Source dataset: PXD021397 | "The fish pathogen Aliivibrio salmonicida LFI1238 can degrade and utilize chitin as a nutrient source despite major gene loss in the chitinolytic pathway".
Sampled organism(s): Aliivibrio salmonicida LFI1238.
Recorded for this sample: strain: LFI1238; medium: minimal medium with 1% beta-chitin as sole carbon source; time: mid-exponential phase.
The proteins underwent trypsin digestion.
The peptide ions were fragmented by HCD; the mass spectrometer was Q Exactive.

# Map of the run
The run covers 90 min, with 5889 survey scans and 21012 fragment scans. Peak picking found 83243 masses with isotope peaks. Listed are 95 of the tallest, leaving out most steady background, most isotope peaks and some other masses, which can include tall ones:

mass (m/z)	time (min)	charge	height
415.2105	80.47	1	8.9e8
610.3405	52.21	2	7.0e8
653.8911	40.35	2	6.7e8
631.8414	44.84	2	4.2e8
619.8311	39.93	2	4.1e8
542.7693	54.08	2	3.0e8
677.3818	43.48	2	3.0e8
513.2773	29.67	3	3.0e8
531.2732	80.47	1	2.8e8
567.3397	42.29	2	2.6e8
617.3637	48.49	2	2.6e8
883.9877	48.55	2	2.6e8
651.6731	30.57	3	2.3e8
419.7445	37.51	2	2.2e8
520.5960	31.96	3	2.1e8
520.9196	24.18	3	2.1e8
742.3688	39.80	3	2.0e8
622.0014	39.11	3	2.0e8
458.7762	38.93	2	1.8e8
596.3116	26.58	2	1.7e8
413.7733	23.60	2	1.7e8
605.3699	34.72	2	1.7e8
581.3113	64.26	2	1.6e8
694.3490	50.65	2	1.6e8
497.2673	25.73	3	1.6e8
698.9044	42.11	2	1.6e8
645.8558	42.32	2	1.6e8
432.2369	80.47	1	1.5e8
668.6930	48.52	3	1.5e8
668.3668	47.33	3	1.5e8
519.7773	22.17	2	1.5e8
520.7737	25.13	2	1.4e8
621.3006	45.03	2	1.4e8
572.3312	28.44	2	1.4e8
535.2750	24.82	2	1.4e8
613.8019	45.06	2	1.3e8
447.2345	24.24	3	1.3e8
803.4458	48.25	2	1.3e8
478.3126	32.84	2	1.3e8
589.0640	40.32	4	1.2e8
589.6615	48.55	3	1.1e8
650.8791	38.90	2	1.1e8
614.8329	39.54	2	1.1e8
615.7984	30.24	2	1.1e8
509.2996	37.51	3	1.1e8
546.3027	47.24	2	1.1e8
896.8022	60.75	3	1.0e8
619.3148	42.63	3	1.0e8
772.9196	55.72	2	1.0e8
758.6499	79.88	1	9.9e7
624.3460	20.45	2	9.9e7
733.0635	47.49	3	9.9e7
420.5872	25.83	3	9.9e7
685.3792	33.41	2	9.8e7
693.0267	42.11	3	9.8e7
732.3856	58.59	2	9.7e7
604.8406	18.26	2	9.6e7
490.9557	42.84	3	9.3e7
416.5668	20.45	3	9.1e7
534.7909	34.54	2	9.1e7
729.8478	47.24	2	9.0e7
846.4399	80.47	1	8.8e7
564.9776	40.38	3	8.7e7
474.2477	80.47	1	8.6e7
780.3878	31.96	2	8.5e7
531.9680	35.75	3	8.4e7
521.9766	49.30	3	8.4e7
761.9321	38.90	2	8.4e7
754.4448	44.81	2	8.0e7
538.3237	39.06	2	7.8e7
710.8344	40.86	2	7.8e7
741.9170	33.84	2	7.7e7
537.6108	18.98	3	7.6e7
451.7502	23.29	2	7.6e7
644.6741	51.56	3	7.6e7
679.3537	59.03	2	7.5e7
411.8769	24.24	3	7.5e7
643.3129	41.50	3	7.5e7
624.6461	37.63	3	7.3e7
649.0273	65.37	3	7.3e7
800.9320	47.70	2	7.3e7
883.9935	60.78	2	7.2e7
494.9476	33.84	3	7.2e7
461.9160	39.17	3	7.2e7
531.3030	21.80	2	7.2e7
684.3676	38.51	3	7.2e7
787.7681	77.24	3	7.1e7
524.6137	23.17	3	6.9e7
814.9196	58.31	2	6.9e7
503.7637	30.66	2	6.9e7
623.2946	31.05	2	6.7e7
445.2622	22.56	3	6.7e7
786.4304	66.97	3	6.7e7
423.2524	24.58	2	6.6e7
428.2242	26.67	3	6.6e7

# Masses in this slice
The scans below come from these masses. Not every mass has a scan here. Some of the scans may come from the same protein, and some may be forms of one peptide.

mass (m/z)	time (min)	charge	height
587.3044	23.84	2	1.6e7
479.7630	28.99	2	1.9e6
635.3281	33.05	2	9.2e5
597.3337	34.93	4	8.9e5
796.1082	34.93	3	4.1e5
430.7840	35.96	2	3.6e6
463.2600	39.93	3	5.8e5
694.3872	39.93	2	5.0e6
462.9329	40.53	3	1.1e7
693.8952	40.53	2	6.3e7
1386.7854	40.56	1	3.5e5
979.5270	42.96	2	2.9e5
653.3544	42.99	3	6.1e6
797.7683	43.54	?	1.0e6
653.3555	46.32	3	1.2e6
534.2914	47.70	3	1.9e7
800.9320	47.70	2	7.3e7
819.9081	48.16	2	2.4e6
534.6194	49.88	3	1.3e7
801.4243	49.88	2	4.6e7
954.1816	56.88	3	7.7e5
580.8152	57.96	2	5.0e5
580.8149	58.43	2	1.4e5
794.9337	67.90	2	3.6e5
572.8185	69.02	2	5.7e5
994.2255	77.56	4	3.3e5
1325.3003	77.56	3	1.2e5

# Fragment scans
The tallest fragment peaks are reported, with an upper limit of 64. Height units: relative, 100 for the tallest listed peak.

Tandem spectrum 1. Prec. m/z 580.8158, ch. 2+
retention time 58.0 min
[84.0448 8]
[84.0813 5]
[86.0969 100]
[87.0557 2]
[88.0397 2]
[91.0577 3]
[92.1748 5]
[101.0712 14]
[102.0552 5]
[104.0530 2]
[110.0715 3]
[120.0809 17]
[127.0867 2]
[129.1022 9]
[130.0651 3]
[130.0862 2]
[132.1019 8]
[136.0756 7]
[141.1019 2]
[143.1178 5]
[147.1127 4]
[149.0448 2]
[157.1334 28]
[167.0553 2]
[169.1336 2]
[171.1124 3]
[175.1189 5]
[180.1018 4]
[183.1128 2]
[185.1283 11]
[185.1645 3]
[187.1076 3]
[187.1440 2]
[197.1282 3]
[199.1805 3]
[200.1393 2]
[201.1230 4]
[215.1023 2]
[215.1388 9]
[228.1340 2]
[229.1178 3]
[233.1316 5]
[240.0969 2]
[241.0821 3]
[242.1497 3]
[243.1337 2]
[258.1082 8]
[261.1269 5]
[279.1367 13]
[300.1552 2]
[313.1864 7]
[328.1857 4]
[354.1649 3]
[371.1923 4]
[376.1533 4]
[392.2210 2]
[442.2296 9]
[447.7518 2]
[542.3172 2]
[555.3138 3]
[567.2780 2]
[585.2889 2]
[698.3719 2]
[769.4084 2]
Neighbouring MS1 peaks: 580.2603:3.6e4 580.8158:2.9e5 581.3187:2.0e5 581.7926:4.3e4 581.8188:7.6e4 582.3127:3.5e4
Rank 1: AIQEIVDLM(ox)I
Chance of being right: 99%
Fragment matches:
86.0969 → immonium L/I
157.1334 → a2
101.0712 → immonium Q
279.1367 → y2
185.1283 → b2
215.1388 → y2-CH4SO
442.2296 → b4
84.0448 → immonium E-H2O
132.1019 → y1
258.1082 → internal-QE
313.1864 → b3
261.1269 → y2-H2O
102.0552 → immonium E
371.1923 → internal-IQE
328.1857 → internal-IVD
201.1230 → internal-DL-CO
376.1533 → internal-DLM(ox)
555.3138 → b5
187.1076 → internal-VD-CO
229.1178 → internal-DL
242.1497 → internal-IQ
104.0530 → immonium M
215.1023 → internal-VD
769.4084 → b7
243.1337 → internal-EI
542.3172 → y5-CH4SO
392.2210 → y3
240.0969 → internal-QE-H2O
88.0397 → immonium D

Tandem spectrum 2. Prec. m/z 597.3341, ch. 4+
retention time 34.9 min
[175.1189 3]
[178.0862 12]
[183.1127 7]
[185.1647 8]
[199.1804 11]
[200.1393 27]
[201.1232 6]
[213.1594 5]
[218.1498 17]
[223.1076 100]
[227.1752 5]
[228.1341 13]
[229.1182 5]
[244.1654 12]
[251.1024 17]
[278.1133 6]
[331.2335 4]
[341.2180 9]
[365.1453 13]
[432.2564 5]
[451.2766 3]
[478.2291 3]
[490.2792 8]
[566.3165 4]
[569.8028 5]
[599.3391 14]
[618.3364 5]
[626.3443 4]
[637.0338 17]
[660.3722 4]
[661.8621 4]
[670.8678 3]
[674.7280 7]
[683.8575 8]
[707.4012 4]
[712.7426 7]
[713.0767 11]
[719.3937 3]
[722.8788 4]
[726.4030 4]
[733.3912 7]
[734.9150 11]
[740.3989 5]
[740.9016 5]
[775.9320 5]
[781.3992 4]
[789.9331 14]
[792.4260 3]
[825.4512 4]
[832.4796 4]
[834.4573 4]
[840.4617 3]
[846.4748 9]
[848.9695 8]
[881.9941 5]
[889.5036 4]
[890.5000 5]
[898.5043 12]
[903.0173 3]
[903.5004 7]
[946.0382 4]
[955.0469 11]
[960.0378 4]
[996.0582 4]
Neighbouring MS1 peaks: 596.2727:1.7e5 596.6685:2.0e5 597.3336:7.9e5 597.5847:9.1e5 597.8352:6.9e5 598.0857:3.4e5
Rank 1: SYNLLVIDGRPAADRDSIVIAK
Chance of being right: 99%
Fragment matches:
223.1076 → a2
200.1393 → y2-H2O
251.1024 → b2
637.0338 → y18^3+
218.1498 → y2
599.3391 → y17^3+
228.1341 → internal-NL
365.1453 → b3
898.5043 → y17^2+
713.0767 → y20^3+ 13C
734.9150 → y14^2+
199.1804 → internal-LL-CO
955.0469 → y18^2+
341.2180 → internal-NLL
185.1647 → internal-LV-CO
490.2792 → y14^3+
848.9695 → y16^2+
712.7426 → y20^3+
674.7280 → y19^3+
201.1232 → y2-NH3
278.1133 → internal-YN
227.1752 → internal-LL
229.1182 → internal-ID
213.1594 → internal-LV
889.5036 → y17-H2O^2+
946.0382 → y18-H2O^2+
726.4030 → y14-NH3^2+
331.2335 → y3
566.3165 → b10^2+
840.4617 → y16-NH3^2+
478.2291 → b4
792.4260 → y15^2+
451.2766 → y8^2+

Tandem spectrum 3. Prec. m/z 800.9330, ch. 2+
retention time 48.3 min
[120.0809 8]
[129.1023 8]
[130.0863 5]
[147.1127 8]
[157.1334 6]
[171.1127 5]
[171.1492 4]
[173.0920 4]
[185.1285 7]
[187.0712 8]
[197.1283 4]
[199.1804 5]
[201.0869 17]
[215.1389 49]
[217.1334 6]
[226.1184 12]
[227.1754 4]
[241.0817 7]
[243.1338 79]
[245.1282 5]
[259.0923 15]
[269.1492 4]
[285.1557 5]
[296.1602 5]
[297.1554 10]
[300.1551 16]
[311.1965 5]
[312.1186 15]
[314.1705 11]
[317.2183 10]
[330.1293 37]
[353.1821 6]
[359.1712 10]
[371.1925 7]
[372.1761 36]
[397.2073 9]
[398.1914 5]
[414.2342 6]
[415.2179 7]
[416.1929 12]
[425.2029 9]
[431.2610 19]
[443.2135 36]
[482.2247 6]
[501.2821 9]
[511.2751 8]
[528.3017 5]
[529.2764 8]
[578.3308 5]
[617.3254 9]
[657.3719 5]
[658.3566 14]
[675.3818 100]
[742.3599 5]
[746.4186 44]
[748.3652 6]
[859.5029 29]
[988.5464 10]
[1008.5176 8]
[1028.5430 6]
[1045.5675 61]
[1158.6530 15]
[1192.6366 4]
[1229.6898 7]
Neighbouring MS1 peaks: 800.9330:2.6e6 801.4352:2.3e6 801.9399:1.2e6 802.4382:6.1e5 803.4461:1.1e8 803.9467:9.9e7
Rank 1: IEEALGELAPFNGLK
Chance of being right: 99%
Fragment matches:
675.3818 → y6
243.1338 → b2
1045.5675 → y10
215.1389 → a2
746.4186 → y7
330.1293 → internal-EEA
372.1761 → b3
443.2135 → b4
859.5029 → y8
431.2610 → y4
201.0869 → internal-EA
300.1551 → internal-LGE
312.1186 → internal-EEA-H2O
1158.6530 → y11
259.0923 → internal-EE
658.3566 → y6-NH3
416.1929 → internal-PFNG
314.1705 → internal-EAL
988.5464 → y9
317.2183 → y3
359.1712 → internal-PFN
425.2029 → b4-H2O
529.2764 → internal-PFNGL
129.1023 → y1-H2O
147.1127 → y1
187.0712 → internal-GE
120.0809 → immonium F
241.0817 → internal-EE-H2O
415.2179 → a4
185.1285 → internal-AL
371.1925 → internal-EALG
1229.6898 → y12
157.1334 → internal-AL-CO
414.2342 → y4-NH3
1028.5430 → y10-NH3
217.1334 → internal-PF-CO
296.1602 → internal-EAL-H2O
245.1282 → internal-PF
578.3308 → y5
285.1557 → internal-NGL
742.3599 → b7
171.1127 → internal-LG
130.0863 → y1-NH3
173.0920 → internal-EA-CO

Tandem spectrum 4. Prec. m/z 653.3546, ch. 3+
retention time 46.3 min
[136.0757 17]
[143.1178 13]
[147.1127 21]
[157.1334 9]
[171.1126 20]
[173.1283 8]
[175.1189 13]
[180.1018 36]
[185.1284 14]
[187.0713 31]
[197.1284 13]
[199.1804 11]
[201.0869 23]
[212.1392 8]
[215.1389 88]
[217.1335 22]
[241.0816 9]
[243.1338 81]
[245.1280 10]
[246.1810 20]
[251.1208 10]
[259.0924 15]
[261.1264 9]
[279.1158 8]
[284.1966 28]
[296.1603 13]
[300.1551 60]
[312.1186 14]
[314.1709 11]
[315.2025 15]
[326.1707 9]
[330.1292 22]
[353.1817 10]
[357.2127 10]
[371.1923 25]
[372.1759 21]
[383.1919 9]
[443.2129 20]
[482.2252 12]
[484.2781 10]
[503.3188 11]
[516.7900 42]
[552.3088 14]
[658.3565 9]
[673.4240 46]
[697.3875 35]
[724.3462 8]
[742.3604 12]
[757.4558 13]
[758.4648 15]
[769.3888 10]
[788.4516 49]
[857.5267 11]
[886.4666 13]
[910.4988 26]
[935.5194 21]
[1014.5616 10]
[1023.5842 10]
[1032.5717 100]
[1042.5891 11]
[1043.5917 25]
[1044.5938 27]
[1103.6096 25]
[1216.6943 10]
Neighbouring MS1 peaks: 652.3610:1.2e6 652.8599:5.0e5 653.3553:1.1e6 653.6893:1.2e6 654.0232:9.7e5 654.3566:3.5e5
Against scan 3, the neutral mass is about 357.19 Da heavier. Shared peaks include scan 3's b2, b3, b4, b7 and y1. Moved by the same mass: scan 3's y4 to 788.4516 (y7 here), y5 to 935.5194 (y8 here), y6 to 1032.5717 (y9 here), y7 to 1103.6096 (y10 here), y8 to 1216.6943 (y11 here).
Rank 1: IEEALGELAPFN(deam)GLKEVK
Chance of being right: 99%
Fragment matches:
1032.5717 → y9
215.1389 → a2
243.1338 → b2
300.1551 → internal-LGE
788.4516 → y7
673.4240 → y6
516.7900 → y9^2+
187.0713 → internal-GE
1103.6096 → y10
371.1923 → internal-EALG
201.0869 → internal-EA
330.1292 → internal-EEA
217.1335 → internal-PF-CO
935.5194 → y8
372.1759 → b3
147.1127 → y1
246.1810 → y2
443.2129 → b4
171.1126 → internal-LG
259.0924 → internal-EE
185.1284 → internal-AL
312.1186 → internal-EEA-H2O
552.3088 → y10^2+
296.1603 → internal-EAL-H2O
143.1178 → internal-LG-CO
742.3604 → b7
503.3188 → y4
314.1709 → internal-EAL
245.1280 → internal-PF
1014.5616 → y9-H2O
357.2127 → y3-H2O
1216.6943 → y11
157.1334 → internal-AL-CO
241.0816 → internal-EE-H2O
658.3565 → internal-PFN(deam)GLK
724.3462 → b7-H2O

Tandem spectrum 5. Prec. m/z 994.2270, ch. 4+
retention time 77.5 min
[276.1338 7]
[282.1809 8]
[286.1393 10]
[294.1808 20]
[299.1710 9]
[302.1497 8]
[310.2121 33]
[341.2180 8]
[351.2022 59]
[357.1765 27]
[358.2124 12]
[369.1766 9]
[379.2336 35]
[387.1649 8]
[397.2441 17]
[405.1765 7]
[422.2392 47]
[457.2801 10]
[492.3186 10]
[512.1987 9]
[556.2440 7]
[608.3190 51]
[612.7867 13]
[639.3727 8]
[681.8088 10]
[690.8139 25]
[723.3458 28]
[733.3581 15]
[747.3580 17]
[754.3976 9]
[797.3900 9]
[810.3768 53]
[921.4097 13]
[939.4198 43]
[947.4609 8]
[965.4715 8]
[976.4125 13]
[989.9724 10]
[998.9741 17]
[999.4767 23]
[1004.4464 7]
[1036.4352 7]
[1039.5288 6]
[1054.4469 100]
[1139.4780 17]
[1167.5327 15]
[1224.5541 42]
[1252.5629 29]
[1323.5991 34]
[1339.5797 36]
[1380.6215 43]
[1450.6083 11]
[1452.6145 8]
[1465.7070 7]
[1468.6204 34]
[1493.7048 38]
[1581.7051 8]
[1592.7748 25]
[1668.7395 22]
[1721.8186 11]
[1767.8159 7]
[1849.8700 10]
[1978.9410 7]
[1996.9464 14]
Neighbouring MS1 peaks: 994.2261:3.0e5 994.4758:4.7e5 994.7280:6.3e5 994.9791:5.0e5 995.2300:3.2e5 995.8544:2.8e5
Rank 1: FTAEEFNHYLAGLVEQFPIVSIEDGLDESDWAGFK
Chance of being right: 99%
Fragment matches:
1054.4469 → y9
351.2022 → y3
810.3768 → y7
608.3190 → y5
422.2392 → y4
939.4198 → y8
1380.6215 → b12
1224.5541 → y11
1493.7048 → b13
1339.5797 → y12
1468.6204 → y13
1323.5991 → b11
310.2121 → internal-PIV
1252.5629 → b10
723.3458 → y6
357.1765 → internal-VEQ
690.8139 → b12^2+
1592.7748 → b14
999.4767 → b17^2+ 13C
1668.7395 → y15
294.1808 → y2
1139.4780 → b9
397.2441 → internal-PIVS
998.9741 → b17^2+
747.3580 → b13^2+
1167.5327 → y10
1996.9464 → b17
976.4125 → b8
921.4097 → y8-H2O
358.2124 → internal-FPI
1450.6083 → y13-H2O
1721.8186 → b15
457.2801 → internal-FPIV
286.1393 → internal-DGL
681.8088 → b12-H2O^2+
1849.8700 → b16
989.9724 → prec-NH3^4+
387.1649 → internal-EQF-H2O
341.2180 → internal-AGLV
302.1497 → b3-H2O
1581.7051 → y14
639.3727 → internal-PIVSIE
1767.8159 → y16
405.1765 → internal-EQF
1465.7070 → a13
276.1338 → internal-QF
1036.4352 → y9-H2O
1978.9410 → b17-H2O

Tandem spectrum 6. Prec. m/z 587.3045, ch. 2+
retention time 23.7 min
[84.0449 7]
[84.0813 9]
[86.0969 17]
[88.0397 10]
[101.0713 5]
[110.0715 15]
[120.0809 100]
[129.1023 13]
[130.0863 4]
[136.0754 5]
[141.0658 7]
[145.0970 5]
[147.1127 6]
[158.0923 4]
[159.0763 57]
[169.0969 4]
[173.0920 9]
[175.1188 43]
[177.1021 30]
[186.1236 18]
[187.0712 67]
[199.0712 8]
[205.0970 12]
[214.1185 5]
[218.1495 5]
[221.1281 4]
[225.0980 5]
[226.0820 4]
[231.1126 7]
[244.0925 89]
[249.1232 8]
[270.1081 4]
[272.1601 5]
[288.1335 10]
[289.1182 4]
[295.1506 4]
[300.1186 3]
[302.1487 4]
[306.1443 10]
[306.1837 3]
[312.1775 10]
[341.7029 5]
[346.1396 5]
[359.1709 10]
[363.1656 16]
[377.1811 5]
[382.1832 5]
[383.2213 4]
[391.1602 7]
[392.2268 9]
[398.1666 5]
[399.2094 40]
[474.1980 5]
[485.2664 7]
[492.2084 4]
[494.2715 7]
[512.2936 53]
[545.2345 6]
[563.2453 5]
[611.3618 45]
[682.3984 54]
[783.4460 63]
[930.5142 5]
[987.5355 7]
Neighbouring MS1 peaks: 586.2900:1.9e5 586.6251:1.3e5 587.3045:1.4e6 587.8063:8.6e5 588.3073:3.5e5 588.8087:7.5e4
Rank 1: DAGFTAVISHR
Chance of being right: 99%
Fragment matches:
120.0809 → immonium F
244.0925 → b3
187.0712 → b2
783.4460 → y7
159.0763 → a2
682.3984 → y6
512.2936 → y4
611.3618 → y5
175.1188 → y1
399.2094 → y3
177.1021 → internal-GF-CO
86.0969 → immonium L/I
363.1656 → a4
110.0715 → immonium H
205.0970 → internal-GF
306.1443 → internal-GFT
288.1335 → internal-GFT-H2O
88.0397 → a1
312.1775 → y2
173.0920 → internal-TA
392.2268 → y7^2+
249.1232 → internal-FT
391.1602 → b4
987.5355 → y9
485.2664 → y9-H2O^2+
494.2715 → y9^2+
231.1126 → internal-FT-H2O
545.2345 → b6-H2O
145.0970 → internal-TA-CO
930.5142 → y8
377.1811 → internal-AGFT
474.1980 → b5-H2O
272.1601 → internal-TAV
225.0980 → internal-SH
563.2453 → b6
382.1832 → y3-NH3
341.7029 → y6^2+
492.2084 → b5
221.1281 → internal-FT-CO
383.2213 → y7-H2O^2+
226.0820 → b3-H2O
158.0923 → y1-NH3
295.1506 → y2-NH3
306.1837 → y5^2+

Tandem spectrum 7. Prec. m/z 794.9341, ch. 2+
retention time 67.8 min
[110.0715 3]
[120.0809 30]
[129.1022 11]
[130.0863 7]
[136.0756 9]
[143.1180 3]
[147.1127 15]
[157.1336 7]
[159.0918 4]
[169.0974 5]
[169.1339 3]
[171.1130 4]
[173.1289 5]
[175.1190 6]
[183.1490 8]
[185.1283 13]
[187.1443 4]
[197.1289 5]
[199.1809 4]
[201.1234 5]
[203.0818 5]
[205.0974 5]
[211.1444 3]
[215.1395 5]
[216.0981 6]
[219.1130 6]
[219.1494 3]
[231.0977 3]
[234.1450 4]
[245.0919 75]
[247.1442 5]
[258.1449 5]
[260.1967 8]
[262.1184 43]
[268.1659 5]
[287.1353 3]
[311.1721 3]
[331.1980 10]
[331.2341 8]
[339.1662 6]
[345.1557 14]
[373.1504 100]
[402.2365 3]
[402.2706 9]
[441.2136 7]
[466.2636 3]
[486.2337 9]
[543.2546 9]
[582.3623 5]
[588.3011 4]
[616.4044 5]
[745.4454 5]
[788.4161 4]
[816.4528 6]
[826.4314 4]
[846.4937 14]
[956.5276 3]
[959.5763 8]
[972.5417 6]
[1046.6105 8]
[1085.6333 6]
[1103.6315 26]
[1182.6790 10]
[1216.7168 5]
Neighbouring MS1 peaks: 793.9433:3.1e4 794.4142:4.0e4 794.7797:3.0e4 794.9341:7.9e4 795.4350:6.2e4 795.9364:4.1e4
Rank 1: FN(-nh3)QIGSLTETLAAIK
Chance of being right: 40%
Competing matches: FNQ(-nh3)IGSLTETLAAIK 30%; something unlisted 30%
Fragment matches, assuming the first:
373.1504 → b3
245.0919 → b2
120.0809 → immonium F
1103.6315 → y11
147.1127 → y1
846.4937 → y8
345.1557 → a3
185.1283 → internal-LA
129.1022 → y1-H2O
486.2337 → b4
402.2706 → y4
543.2546 → b5
260.1967 → y2
331.2341 → y3
959.5763 → y9
1046.6105 → y10
157.1336 → internal-LA-CO
130.0863 → y1-NH3
339.1662 → internal-N(-nh3)QI
1216.7168 → y12
201.1234 → internal-SL
197.1289 → internal-LT-H2O
745.4454 → y7
616.4044 → y6
258.1449 → internal-IGS
215.1395 → internal-LT
173.1289 → internal-SL-CO
187.1443 → internal-LT-CO
171.1130 → internal-IG
143.1180 → internal-IG-CO
231.0977 → internal-TE

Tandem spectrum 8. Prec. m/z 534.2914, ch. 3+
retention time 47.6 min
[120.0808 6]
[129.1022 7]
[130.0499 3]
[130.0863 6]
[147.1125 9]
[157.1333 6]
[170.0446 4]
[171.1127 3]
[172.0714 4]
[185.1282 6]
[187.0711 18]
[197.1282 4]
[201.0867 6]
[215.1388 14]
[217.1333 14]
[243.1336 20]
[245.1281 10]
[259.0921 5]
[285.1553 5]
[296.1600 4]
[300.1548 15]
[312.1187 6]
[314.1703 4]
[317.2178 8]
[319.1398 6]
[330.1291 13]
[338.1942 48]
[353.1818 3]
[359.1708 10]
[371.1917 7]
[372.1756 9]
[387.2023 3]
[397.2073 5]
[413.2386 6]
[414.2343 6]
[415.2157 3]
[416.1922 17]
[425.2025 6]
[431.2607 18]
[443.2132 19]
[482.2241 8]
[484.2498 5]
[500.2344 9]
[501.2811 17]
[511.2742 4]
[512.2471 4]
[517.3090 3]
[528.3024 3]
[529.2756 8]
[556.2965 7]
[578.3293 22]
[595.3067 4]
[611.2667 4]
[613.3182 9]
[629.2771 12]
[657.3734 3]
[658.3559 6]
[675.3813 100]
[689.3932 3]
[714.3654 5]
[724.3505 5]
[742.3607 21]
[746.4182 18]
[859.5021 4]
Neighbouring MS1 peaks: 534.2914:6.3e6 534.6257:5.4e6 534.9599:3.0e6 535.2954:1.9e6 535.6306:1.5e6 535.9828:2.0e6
The same neutral mass as scan 3, in a different charge state. Recurring here: that scan's b7, y1, y3, y4, y5, y6, y7 and y8.
Rank 1: IEEALGELAPFNGLK
Chance of being right: 99%
Fragment matches:
675.3813 → y6
338.1942 → y6^2+
578.3293 → y5
742.3607 → b7
243.1336 → b2
443.2132 → b4
187.0711 → internal-GE
431.2607 → y4
746.4182 → y7
416.1922 → internal-PFNG
300.1548 → internal-LGE
215.1388 → a2
217.1333 → internal-PF-CO
330.1291 → internal-EEA
359.1708 → internal-PFN
245.1281 → internal-PF
372.1756 → b3
147.1125 → y1
613.3182 → b6
317.2178 → y3
529.2756 → internal-PFNGL
129.1022 → y1-H2O
371.1917 → internal-EALG
556.2965 → b5
319.1398 → internal-FNG
414.2343 → y4-NH3
120.0808 → immonium F
201.0867 → internal-EA
425.2025 → b4-H2O
130.0863 → y1-NH3
312.1187 → internal-EEA-H2O
157.1333 → internal-AL-CO
185.1282 → internal-AL
413.2386 → internal-LGEL
658.3559 → y6-NH3
724.3505 → b7-H2O
285.1553 → internal-NGL
714.3654 → a7
259.0921 → internal-EE
859.5021 → y8
314.1703 → internal-EAL
296.1600 → internal-EAL-H2O
595.3067 → b6-H2O
172.0714 → internal-NG
528.3024 → a5
415.2157 → a4
171.1127 → internal-LG

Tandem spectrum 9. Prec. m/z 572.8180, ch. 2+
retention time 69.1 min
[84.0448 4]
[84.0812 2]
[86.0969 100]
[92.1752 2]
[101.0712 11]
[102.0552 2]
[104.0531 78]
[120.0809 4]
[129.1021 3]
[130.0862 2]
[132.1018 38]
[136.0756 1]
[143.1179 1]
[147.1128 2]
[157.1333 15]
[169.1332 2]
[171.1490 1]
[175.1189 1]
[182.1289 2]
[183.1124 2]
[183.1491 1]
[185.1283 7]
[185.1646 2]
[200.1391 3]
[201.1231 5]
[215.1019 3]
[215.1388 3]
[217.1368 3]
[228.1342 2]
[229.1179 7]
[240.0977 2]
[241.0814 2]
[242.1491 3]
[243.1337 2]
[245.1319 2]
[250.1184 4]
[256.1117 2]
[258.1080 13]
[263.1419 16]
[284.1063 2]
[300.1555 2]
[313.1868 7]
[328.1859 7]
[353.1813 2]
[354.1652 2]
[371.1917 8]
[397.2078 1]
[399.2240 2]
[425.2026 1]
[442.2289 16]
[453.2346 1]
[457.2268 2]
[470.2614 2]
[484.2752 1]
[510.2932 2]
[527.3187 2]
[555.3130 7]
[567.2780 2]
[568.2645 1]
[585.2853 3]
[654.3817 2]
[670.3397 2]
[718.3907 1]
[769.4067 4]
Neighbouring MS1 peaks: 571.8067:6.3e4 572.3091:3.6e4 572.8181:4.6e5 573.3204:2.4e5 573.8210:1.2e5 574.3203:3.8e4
Compared with scan 1, the neutral mass is about 16.00 Da lighter. Recurring here: scan 1's b2, b3, b4, b5, b7 and y1. Moved by the same mass: that scan's y2 to 263.1419.
Rank 1: AIQEIVDLMI
Chance of being right: 99%
Fragment matches:
86.0969 → immonium L/I
104.0531 → immonium M
132.1018 → y1
442.2289 → b4
263.1419 → y2
157.1333 → a2
258.1080 → internal-QE
101.0712 → immonium Q
371.1917 → internal-IQE
555.3130 → b5
185.1283 → b2
229.1179 → internal-DL
328.1859 → internal-IVD
313.1868 → b3
201.1231 → internal-DL-CO
84.0448 → immonium E-H2O
769.4067 → b7
215.1019 → internal-VD
215.1388 → internal-EI-CO
242.1491 → internal-IQ
457.2268 → internal-EIVD
654.3817 → b6
527.3187 → a5
245.1319 → y2-H2O
353.1813 → internal-IQE-H2O
240.0977 → internal-QE-H2O
102.0552 → immonium E
243.1337 → internal-EI
470.2614 → internal-QEIV
484.2752 → internal-IQEI
425.2026 → b4-NH3

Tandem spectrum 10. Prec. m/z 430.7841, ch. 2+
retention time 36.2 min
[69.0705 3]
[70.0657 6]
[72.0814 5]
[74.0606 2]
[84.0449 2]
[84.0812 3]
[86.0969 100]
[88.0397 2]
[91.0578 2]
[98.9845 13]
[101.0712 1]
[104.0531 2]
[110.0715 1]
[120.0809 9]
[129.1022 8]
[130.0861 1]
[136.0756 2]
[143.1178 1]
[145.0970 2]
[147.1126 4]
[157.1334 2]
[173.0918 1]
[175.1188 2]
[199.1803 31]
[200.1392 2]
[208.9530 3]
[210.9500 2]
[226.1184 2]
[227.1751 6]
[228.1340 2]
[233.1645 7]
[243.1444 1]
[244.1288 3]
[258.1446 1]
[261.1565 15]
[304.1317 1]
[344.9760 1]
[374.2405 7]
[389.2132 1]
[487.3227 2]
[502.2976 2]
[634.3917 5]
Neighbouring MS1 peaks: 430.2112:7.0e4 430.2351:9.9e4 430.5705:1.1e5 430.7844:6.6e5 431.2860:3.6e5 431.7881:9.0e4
Rank 1: IIFLINK
Chance of being right: 99%
Fragment matches:
86.0969 → immonium L/I
199.1803 → a2
261.1565 → y2
120.0809 → immonium F
129.1022 → y1-H2O
374.2405 → b3
227.1751 → b2
634.3917 → y5
147.1126 → y1
84.0812 → immonium K-NH3
244.1288 → y2-NH3
228.1340 → internal-IN
487.3227 → b4
200.1392 → internal-IN-CO
130.0861 → y1-NH3
243.1444 → y2-H2O

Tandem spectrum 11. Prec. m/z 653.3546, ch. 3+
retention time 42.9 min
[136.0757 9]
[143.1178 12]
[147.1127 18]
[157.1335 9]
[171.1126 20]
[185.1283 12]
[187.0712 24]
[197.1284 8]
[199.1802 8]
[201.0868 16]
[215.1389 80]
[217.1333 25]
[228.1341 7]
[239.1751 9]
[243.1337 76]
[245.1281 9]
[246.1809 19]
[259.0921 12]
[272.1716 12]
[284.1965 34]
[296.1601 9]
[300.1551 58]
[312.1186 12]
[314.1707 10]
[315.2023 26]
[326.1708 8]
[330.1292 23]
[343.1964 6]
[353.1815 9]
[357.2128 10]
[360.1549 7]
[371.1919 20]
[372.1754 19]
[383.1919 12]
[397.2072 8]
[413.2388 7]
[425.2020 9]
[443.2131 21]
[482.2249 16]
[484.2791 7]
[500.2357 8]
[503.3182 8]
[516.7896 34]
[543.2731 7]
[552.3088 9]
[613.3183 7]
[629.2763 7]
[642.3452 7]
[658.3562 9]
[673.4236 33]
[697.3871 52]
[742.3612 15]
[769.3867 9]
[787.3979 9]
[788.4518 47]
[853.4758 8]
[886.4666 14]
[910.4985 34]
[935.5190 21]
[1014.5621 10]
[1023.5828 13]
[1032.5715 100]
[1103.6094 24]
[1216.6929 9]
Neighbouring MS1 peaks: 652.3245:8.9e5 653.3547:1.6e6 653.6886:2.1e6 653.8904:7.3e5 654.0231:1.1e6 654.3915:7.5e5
The same precursor as scan 4, but 3 min earlier. Shared peaks include that scan's y6, y7, y8, y9, y9^2+, y10, y10^2+ and y11.
Rank 1: IEEALGELAPFN(deam)GLKEVK
Chance of being right: 98%
Fragment matches:
1032.5715 → y9
215.1389 → a2
243.1337 → b2
300.1551 → internal-LGE
788.4518 → y7
516.7896 → y9^2+
673.4236 → y6
217.1333 → internal-PF-CO
187.0712 → internal-GE
1103.6094 → y10
330.1292 → internal-EEA
443.2131 → b4
935.5190 → y8
371.1919 → internal-EALG
171.1126 → internal-LG
372.1754 → b3
246.1809 → y2
147.1127 → y1
201.0868 → internal-EA
742.3612 → b7
185.1283 → internal-AL
312.1186 → internal-EEA-H2O
143.1178 → internal-LG-CO
259.0921 → internal-EE
314.1707 → internal-EAL
357.2128 → y3-H2O
1014.5621 → y9-H2O
552.3088 → y10^2+
658.3562 → internal-PFN(deam)GLK
245.1281 → internal-PF
157.1335 → internal-AL-CO
1216.6929 → y11
425.2020 → b4-H2O
296.1601 → internal-EAL-H2O
503.3182 → y4
413.2388 → internal-LGEL
613.3183 → b6
360.1549 → internal-PFN(deam)

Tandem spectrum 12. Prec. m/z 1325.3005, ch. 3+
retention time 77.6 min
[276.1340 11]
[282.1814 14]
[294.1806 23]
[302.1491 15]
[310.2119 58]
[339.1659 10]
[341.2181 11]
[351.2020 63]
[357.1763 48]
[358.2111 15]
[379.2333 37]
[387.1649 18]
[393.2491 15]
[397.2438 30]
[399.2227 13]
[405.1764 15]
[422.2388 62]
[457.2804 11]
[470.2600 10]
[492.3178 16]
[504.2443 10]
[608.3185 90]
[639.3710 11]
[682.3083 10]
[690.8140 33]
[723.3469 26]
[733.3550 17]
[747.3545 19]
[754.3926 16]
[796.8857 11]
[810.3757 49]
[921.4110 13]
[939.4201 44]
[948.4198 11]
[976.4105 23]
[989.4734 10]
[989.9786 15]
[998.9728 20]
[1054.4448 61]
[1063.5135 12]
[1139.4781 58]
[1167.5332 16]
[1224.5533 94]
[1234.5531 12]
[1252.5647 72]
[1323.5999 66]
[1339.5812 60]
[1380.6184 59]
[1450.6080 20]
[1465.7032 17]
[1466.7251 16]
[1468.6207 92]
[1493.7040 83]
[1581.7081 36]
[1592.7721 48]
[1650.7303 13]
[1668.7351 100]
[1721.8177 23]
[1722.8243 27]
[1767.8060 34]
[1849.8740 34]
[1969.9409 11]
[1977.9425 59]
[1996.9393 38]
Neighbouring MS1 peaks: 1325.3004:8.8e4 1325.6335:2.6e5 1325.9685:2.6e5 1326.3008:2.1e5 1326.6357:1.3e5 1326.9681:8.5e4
The same neutral mass as scan 5, in a different charge state and at about the same time. The peaks in common include that scan's y9, y10, y11, y12, y13, y14, y15 and y16.
Rank 1: FTAEEFNHYLAGLVEQFPIVSIEDGLDESDWAGFK
Chance of being right: 99%
Fragment matches:
1668.7351 → y15
1224.5533 → y11
1468.6207 → y13
608.3185 → y5
1493.7040 → b13
1252.5647 → b10
1323.5999 → b11
351.2020 → y3
422.2388 → y4
1054.4448 → y9
1339.5812 → y12
1977.9425 → y18
1380.6184 → b12
310.2119 → internal-PIV
1139.4781 → b9
810.3757 → y7
357.1763 → internal-VEQ
1592.7721 → b14
939.4201 → y8
1996.9393 → b17
1581.7081 → y14
1767.8060 → y16
1849.8740 → b16
690.8140 → b12^2+
397.2438 → internal-PIVS
1722.8243 → b15 13C
723.3469 → y6
976.4105 → b8
294.1806 → y2
1721.8177 → b15
998.9728 → b17^2+
1450.6080 → y13-H2O
747.3545 → b13^2+
387.1649 → internal-EQF-H2O
1465.7032 → a13
1167.5332 → y10
405.1764 → internal-EQF
358.2111 → internal-FPI
989.9786 → y18^2+ 13C
302.1491 → b3-H2O
399.2227 → internal-GLVE
921.4110 → y8-H2O
1650.7303 → y15-H2O
1234.5531 → b10-H2O
276.1340 → internal-QF
341.2181 → internal-AGLV
639.3710 → internal-PIVSIE
457.2804 → internal-FPIV
948.4198 → a8
796.8857 → b14^2+
504.2443 → internal-VEQF
989.4734 → y18^2+
339.1659 → internal-VEQ-H2O
470.2600 → internal-LVEQ

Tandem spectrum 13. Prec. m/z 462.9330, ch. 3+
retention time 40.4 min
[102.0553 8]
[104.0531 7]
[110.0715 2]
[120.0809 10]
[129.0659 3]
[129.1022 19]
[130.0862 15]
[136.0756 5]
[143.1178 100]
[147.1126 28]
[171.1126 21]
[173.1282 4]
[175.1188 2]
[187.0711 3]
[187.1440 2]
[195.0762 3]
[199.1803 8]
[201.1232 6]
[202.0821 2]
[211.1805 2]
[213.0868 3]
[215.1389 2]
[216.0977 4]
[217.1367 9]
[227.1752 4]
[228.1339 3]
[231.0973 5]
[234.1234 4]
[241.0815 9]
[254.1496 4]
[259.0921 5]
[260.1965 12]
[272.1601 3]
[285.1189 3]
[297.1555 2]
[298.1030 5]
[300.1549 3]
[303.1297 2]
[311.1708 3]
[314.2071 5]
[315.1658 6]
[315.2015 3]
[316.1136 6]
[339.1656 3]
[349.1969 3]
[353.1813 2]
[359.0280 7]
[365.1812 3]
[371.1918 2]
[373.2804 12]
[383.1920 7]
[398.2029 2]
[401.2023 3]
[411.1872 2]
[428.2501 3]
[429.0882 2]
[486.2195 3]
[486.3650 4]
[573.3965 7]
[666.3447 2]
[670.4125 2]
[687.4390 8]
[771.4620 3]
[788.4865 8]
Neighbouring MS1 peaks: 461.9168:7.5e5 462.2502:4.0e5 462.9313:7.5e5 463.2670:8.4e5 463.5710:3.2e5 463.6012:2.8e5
Rank 1: GIEEGITNSILIK
Chance of being right: 99%
Fragment matches:
143.1178 → a2
147.1126 → y1
171.1126 → b2
129.1022 → y1-H2O
130.0862 → y1-NH3
260.1965 → y2
373.2804 → y3
241.0815 → internal-EE-H2O
199.1803 → internal-IL-CO
687.4390 → y6
788.4865 → y7
102.0553 → immonium E
573.3965 → y5
316.1136 → internal-EEG
315.1658 → internal-NSI
201.1232 → internal-SI
259.0921 → internal-EE
231.0973 → internal-EE-CO
298.1030 → internal-EEG-H2O
314.2071 → internal-SIL
173.1282 → internal-SI-CO
216.0977 → internal-TN
227.1752 → internal-IL
486.3650 → y4
428.2501 → internal-NSIL
486.2195 → b5
300.1549 → b3
187.0711 → internal-EG
272.1601 → a3
401.2023 → internal-EGIT
771.4620 → y7-NH3
285.1189 → internal-TNS-H2O
202.0821 → internal-NS
297.1555 → internal-NSI-H2O
411.1872 → b4-H2O
303.1297 → internal-TNS
670.4125 → y6-NH3
215.1389 → internal-IT
187.1440 → y3^2+

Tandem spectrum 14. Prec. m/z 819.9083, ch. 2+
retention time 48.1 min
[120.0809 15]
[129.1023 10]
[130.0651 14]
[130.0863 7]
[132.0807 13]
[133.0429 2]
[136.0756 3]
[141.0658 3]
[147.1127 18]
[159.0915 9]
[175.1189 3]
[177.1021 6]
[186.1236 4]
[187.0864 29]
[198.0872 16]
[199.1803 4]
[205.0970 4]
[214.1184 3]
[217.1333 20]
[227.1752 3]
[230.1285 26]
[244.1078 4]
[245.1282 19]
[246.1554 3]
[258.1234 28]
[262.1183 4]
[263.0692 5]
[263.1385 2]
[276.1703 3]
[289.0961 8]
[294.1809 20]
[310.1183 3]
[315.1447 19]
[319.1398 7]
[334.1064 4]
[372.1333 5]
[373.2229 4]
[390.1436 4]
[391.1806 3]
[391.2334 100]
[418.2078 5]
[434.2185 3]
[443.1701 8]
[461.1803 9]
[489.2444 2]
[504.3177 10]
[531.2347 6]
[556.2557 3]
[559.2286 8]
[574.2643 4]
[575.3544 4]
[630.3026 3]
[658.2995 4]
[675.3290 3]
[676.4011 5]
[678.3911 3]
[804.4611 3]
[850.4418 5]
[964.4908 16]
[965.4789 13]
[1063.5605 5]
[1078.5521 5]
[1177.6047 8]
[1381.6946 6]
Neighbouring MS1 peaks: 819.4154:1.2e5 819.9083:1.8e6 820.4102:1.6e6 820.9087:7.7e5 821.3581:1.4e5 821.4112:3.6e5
Rank 1: AWGFNVC(cam)QTAIPFK
Chance of being right: 99%
Fragment matches:
391.2334 → y3
258.1234 → b2
230.1285 → a2
217.1333 → internal-PF-CO
294.1809 → y2
245.1282 → internal-PF
315.1447 → b3
147.1127 → y1
964.4908 → y8
120.0809 → immonium F
129.1023 → y1-H2O
504.3177 → y4
461.1803 → internal-C(cam)QTA
159.0915 → immonium W
289.0961 → internal-C(cam)Q
559.2286 → b5-NH3
1177.6047 → y10
319.1398 → internal-GFN
130.0863 → y1-NH3
177.1021 → internal-GF-CO
1381.6946 → y12
1063.5605 → y9
372.1333 → internal-C(cam)QT-H2O
418.2078 → internal-GFNV
676.4011 → y6
373.2229 → y3-H2O
262.1183 → internal-FN
205.0970 → internal-GF
244.1078 → internal-WG
186.1236 → internal-NV-CO
658.2995 → b6-NH3
575.3544 → y5
390.1436 → internal-C(cam)QT
804.4611 → y7
675.3290 → b6
276.1703 → y2-H2O
214.1184 → internal-NV
133.0429 → immonium C(cam)

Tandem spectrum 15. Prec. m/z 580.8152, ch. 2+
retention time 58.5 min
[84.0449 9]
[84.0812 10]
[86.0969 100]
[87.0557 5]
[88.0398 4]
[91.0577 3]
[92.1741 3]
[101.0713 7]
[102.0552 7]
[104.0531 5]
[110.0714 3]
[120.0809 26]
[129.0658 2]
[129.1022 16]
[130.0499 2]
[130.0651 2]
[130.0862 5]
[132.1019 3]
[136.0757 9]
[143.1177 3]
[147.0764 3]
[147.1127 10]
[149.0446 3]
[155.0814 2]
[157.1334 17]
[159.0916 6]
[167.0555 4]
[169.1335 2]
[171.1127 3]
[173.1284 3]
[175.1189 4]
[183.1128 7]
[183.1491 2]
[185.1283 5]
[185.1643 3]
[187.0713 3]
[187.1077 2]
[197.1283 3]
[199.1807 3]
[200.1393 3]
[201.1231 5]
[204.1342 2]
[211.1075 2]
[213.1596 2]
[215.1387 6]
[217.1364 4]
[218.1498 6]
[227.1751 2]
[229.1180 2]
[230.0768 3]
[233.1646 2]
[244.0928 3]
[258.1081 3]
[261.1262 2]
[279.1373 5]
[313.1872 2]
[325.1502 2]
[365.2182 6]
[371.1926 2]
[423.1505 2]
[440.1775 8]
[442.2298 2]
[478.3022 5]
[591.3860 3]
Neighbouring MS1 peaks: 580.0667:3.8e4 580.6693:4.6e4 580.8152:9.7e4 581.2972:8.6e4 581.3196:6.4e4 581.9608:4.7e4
The same precursor as scan 1 and at about the same time. Recurring here: that scan's b2, b3, b4, y1 and y2.
Rank 1: AIQEIVDLM(ox)I
Chance of being right: 99%
Fragment matches:
86.0969 → immonium L/I
157.1334 → a2
84.0449 → immonium E-H2O
101.0713 → immonium Q
102.0552 → immonium E
215.1387 → y2-CH4SO
185.1283 → b2
104.0531 → immonium M
279.1373 → y2
88.0398 → immonium D
132.1019 → y1
261.1262 → y2-H2O
442.2298 → b4
313.1872 → b3
371.1926 → internal-IQE

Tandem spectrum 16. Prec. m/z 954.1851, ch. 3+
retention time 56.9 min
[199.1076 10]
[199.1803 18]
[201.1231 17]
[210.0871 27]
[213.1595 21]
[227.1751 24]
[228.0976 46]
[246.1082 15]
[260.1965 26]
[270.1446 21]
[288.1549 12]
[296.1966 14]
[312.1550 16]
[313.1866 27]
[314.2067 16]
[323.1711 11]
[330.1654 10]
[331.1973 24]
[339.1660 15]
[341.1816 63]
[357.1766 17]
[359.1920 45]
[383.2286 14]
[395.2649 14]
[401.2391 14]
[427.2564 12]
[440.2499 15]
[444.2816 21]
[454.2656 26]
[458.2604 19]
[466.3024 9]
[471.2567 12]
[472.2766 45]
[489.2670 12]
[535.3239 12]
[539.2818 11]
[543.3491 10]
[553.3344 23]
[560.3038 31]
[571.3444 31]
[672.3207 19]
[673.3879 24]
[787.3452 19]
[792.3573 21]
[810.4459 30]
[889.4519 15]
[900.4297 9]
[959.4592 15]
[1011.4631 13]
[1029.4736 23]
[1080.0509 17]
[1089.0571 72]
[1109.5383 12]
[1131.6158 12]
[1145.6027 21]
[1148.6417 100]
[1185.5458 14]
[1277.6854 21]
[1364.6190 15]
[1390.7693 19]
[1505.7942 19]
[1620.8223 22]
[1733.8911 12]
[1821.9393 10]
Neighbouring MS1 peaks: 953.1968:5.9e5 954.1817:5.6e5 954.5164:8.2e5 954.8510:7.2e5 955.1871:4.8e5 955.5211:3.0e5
Rank 1: ASSLIVLPTGTSLDDLEPQLHLANDLK
Chance of being right: 99%
Fragment matches:
1148.6417 → y10
1089.0571 → y20^2+
341.1816 → b4-H2O
228.0976 → b3-H2O
359.1920 → b4
472.2766 → b5
571.3444 → b6
560.3038 → y5
810.4459 → y7
454.2656 → b5-H2O
260.1965 → y2
227.1751 → internal-LI
673.3879 → y6
331.1973 → a4
553.3344 → b6-H2O
1620.8223 → y14
270.1446 → internal-SSL-H2O
1145.6027 → y21^2+
1277.6854 → y11
444.2816 → a5
213.1595 → internal-IV
1390.7693 → y12
1505.7942 → y13
199.1803 → internal-LI-CO
357.1766 → internal-PTGT
201.1231 → internal-SL
1080.0509 → y20-H2O^2+
314.2067 → internal-SLI
246.1082 → b3
296.1966 → internal-SLI-H2O
401.2391 → internal-SSLI
1733.8911 → y15
489.2670 → y4
471.2567 → y4-H2O
288.1549 → internal-SSL
1131.6158 → y10-NH3
199.1076 → internal-PT
543.3491 → a6

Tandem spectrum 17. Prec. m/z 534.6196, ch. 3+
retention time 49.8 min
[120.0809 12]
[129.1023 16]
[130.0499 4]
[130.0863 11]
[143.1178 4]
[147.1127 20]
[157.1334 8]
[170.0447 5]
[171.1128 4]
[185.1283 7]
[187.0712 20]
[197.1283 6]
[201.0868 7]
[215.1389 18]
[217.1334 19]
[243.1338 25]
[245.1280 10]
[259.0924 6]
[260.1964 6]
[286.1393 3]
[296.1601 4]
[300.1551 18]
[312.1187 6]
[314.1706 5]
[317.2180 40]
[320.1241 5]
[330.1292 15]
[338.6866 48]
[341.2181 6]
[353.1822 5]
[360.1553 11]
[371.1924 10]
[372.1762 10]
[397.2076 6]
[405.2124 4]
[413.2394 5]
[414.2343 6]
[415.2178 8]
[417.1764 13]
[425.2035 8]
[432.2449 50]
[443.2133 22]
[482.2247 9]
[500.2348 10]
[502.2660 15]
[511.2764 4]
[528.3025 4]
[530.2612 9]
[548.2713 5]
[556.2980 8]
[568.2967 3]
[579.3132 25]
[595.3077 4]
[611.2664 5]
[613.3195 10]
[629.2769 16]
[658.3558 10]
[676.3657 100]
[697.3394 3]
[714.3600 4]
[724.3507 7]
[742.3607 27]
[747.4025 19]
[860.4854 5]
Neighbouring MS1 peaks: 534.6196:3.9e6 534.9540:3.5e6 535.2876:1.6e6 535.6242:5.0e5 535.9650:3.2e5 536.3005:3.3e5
Compared with scan 8, the neutral mass is about 0.98 Da heavier. Shared peaks include scan 8's b2, b3, b4, b5, b6, b7, y1 and y3. Shifted by that mass, divided by the ion's charge: scan 8's y4 to 432.2449, y5 to 579.3132, y6 to 676.3657, y6^2+ to 338.6866, y7 to 747.4025.
Rank 1: IEEALGELAPFN(deam)GLK
Chance of being right: 99%
Fragment matches:
676.3657 → y6
432.2449 → y4
338.6866 → y6^2+
317.2180 → y3
742.3607 → b7
579.3132 → y5
243.1338 → b2
443.2133 → b4
147.1127 → y1
187.0712 → internal-GE
747.4025 → y7
217.1334 → internal-PF-CO
300.1551 → internal-LGE
215.1389 → a2
129.1023 → y1-H2O
330.1292 → internal-EEA
417.1764 → internal-PFN(deam)G
120.0809 → immonium F
360.1553 → internal-PFN(deam)
130.0863 → y1-NH3
371.1924 → internal-EALG
372.1762 → b3
613.3195 → b6
245.1280 → internal-PF
530.2612 → internal-PFN(deam)GL
556.2980 → b5
415.2178 → y4-NH3
157.1334 → internal-AL-CO
425.2035 → b4-H2O
201.0868 → internal-EA
185.1283 → internal-AL
724.3507 → b7-H2O
312.1187 → internal-EEA-H2O
260.1964 → y2
259.0924 → internal-EE
414.2343 → y4-H2O
413.2394 → internal-LGEL
314.1706 → internal-EAL
320.1241 → internal-FN(deam)G
860.4854 → y8
143.1178 → internal-LG-CO
171.1128 → internal-LG
595.3077 → b6-H2O
528.3025 → a5
296.1601 → internal-EAL-H2O
286.1393 → internal-N(deam)GL

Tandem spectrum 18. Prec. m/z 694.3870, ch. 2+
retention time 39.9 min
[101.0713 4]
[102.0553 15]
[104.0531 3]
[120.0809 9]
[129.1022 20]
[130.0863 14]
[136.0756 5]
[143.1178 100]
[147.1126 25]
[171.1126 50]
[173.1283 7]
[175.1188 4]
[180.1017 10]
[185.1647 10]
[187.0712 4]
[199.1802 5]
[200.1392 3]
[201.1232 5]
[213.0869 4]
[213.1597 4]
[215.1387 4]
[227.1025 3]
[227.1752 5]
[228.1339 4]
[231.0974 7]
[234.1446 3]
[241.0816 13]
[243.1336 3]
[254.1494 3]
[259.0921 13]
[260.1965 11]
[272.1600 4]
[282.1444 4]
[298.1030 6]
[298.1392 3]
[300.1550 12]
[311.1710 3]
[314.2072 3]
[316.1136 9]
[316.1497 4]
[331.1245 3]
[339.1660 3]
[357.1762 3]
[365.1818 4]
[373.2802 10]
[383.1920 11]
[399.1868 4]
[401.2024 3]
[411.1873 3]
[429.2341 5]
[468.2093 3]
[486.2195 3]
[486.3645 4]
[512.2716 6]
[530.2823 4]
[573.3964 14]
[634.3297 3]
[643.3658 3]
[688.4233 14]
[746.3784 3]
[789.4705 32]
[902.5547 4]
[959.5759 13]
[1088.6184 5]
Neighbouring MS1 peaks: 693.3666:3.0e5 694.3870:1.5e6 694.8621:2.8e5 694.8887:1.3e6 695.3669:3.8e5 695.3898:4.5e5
Compared with scan 13, this peptide measures about 0.98 Da heavier. Recurring here: that scan's b2, b3, b5, y1, y2, y3, y4 and y5. Moved by the same mass: scan 13's y6 to 688.4233, y7 to 789.4705.
Rank 1: GIEEGITN(deam)SILIK
Chance of being right: 99%
Fragment matches:
143.1178 → a2
171.1126 → b2
789.4705 → y7
147.1126 → y1
129.1022 → y1-H2O
102.0553 → immonium E
688.4233 → y6
130.0863 → y1-NH3
573.3964 → y5
959.5759 → y9
259.0921 → internal-EE
241.0816 → internal-EE-H2O
300.1550 → b3
260.1965 → y2
373.2802 → y3
316.1136 → internal-EEG
173.1283 → internal-SI-CO
231.0974 → internal-EE-CO
298.1030 → internal-EEG-H2O
227.1752 → internal-IL
1088.6184 → y10
429.2341 → internal-N(deam)SIL
199.1802 → internal-IL-CO
201.1232 → internal-SI
215.1387 → internal-IT
187.0712 → internal-EG
902.5547 → y8
486.3645 → y4
272.1600 → a3
316.1497 → internal-N(deam)SI
282.1444 → b3-H2O
298.1392 → internal-N(deam)SI-H2O
411.1873 → b4-H2O
314.2072 → internal-SIL
486.2195 → b5
468.2093 → b5-H2O
401.2024 → internal-EGIT
243.1336 → internal-IE

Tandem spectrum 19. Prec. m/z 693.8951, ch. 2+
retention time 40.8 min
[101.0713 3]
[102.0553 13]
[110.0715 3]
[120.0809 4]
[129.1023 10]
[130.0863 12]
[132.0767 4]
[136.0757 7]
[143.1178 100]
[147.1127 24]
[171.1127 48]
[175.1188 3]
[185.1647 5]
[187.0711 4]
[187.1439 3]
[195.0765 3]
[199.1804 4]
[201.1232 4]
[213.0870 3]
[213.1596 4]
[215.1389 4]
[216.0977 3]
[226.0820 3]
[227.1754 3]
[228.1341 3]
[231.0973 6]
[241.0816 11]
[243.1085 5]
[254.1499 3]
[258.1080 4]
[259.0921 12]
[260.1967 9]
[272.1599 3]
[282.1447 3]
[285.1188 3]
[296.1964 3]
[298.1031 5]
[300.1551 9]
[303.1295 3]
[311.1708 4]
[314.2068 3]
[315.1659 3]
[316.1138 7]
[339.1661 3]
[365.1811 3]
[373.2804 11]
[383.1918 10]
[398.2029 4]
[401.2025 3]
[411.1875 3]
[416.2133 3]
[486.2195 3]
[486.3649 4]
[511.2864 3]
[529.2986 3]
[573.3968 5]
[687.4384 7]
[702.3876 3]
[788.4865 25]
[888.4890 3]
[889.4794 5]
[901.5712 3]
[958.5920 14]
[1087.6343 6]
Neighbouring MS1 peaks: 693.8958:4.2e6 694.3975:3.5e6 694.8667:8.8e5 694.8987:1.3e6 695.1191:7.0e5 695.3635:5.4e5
The same neutral mass as scan 13, at another charge and at about the same time. Recurring here: scan 13's b5, y1, y2, y3, y4, y5, y6 and y7.
Rank 1: GIEEGITNSILIK
Chance of being right: 99%
Fragment matches:
143.1178 → a2
171.1127 → b2
788.4865 → y7
147.1127 → y1
958.5920 → y9
102.0553 → immonium E
259.0921 → internal-EE
130.0863 → y1-NH3
241.0816 → internal-EE-H2O
373.2804 → y3
129.1023 → y1-H2O
260.1967 → y2
300.1551 → b3
316.1138 → internal-EEG
687.4384 → y6
1087.6343 → y10
231.0973 → internal-EE-CO
298.1031 → internal-EEG-H2O
573.3968 → y5
215.1389 → internal-IT
201.1232 → internal-SI
187.0711 → internal-EG
486.3649 → y4
199.1804 → internal-IL-CO
303.1295 → internal-TNS
314.2068 → internal-SIL
901.5712 → y8
296.1964 → internal-SIL-H2O
486.2195 → b5
187.1439 → internal-IT-CO
416.2133 → internal-ITNS
282.1447 → b3-H2O
411.1875 → b4-H2O
216.0977 → internal-TN
227.1754 → internal-IL
285.1188 → internal-TNS-H2O
272.1599 → a3
401.2025 → internal-EGIT
315.1659 → internal-NSI

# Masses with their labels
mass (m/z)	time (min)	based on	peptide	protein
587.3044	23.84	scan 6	DAGFTAVISHR	eno
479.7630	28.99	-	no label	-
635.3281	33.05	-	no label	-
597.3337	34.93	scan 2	SYNLLVIDGRPAADRDSIVIAK	DNA-binding protein, putative plasmid partition protein (B6ET51)
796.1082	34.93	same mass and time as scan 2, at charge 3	SYNLLVIDGRPAADRDSIVIAK	DNA-binding protein, putative plasmid partition protein (B6ET51)
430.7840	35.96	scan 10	IIFLINK	DNA-binding protein, putative plasmid partition protein (B6ET51)
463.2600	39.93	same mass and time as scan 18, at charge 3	GIEEGITN(deam)SILIK	eno
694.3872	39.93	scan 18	GIEEGITN(deam)SILIK	eno
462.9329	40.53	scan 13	GIEEGITNSILIK	eno
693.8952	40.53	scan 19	GIEEGITNSILIK	eno
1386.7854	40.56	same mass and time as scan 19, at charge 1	GIEEGITNSILIK	eno
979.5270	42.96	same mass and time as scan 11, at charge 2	IEEALGELAPFN(deam)GLKEVK	eno
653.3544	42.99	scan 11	IEEALGELAPFN(deam)GLKEVK	eno
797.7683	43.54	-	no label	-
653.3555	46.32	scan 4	IEEALGELAPFN(deam)GLKEVK	eno
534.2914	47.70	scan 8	IEEALGELAPFNGLK	eno
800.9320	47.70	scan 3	IEEALGELAPFNGLK	eno
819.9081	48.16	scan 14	AWGFNVC(cam)QTAIPFK	DNA-binding protein, putative plasmid partition protein (B6ET51)
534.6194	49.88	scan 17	IEEALGELAPFN(deam)GLK	eno
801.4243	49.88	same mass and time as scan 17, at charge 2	IEEALGELAPFN(deam)GLK	eno
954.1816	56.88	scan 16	ASSLIVLPTGTSLDDLEPQLHLANDLK	DNA-binding protein, putative plasmid partition protein (B6ET51)
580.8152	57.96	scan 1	AIQEIVDLM(ox)I	DNA-binding protein, putative plasmid partition protein (B6ET51)
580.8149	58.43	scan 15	AIQEIVDLM(ox)I	DNA-binding protein, putative plasmid partition protein (B6ET51)
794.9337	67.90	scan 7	FN(-nh3)QIGSLTETLAAIK (only a guess)	eno, if the peptide is right
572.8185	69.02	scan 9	AIQEIVDLMI	DNA-binding protein, putative plasmid partition protein (B6ET51)
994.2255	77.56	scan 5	FTAEEFNHYLAGLVEQFPIVSIEDGLDESDWAGFK	eno
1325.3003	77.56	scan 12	FTAEEFNHYLAGLVEQFPIVSIEDGLDESDWAGFK	eno

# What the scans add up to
- Scans 1, 2, 9, 10, 14, 15 and 16: 5 peptides of DNA-binding protein, putative plasmid partition protein (VSAL_p320_08, B6ET51). These scans cover residues 82-130, 139-145, 161-174 and 202-211 of its 211 residues.
- Scans 3, 4, 5, 6, 8, 11, 12, 13, 17, 18 and 19: 5 peptides of Enolase (eno, B6EKL8). These scans cover residues 269-303, 331-343, 362-372 and 413-430 of its 432 residues. Scan 7 may belong here too.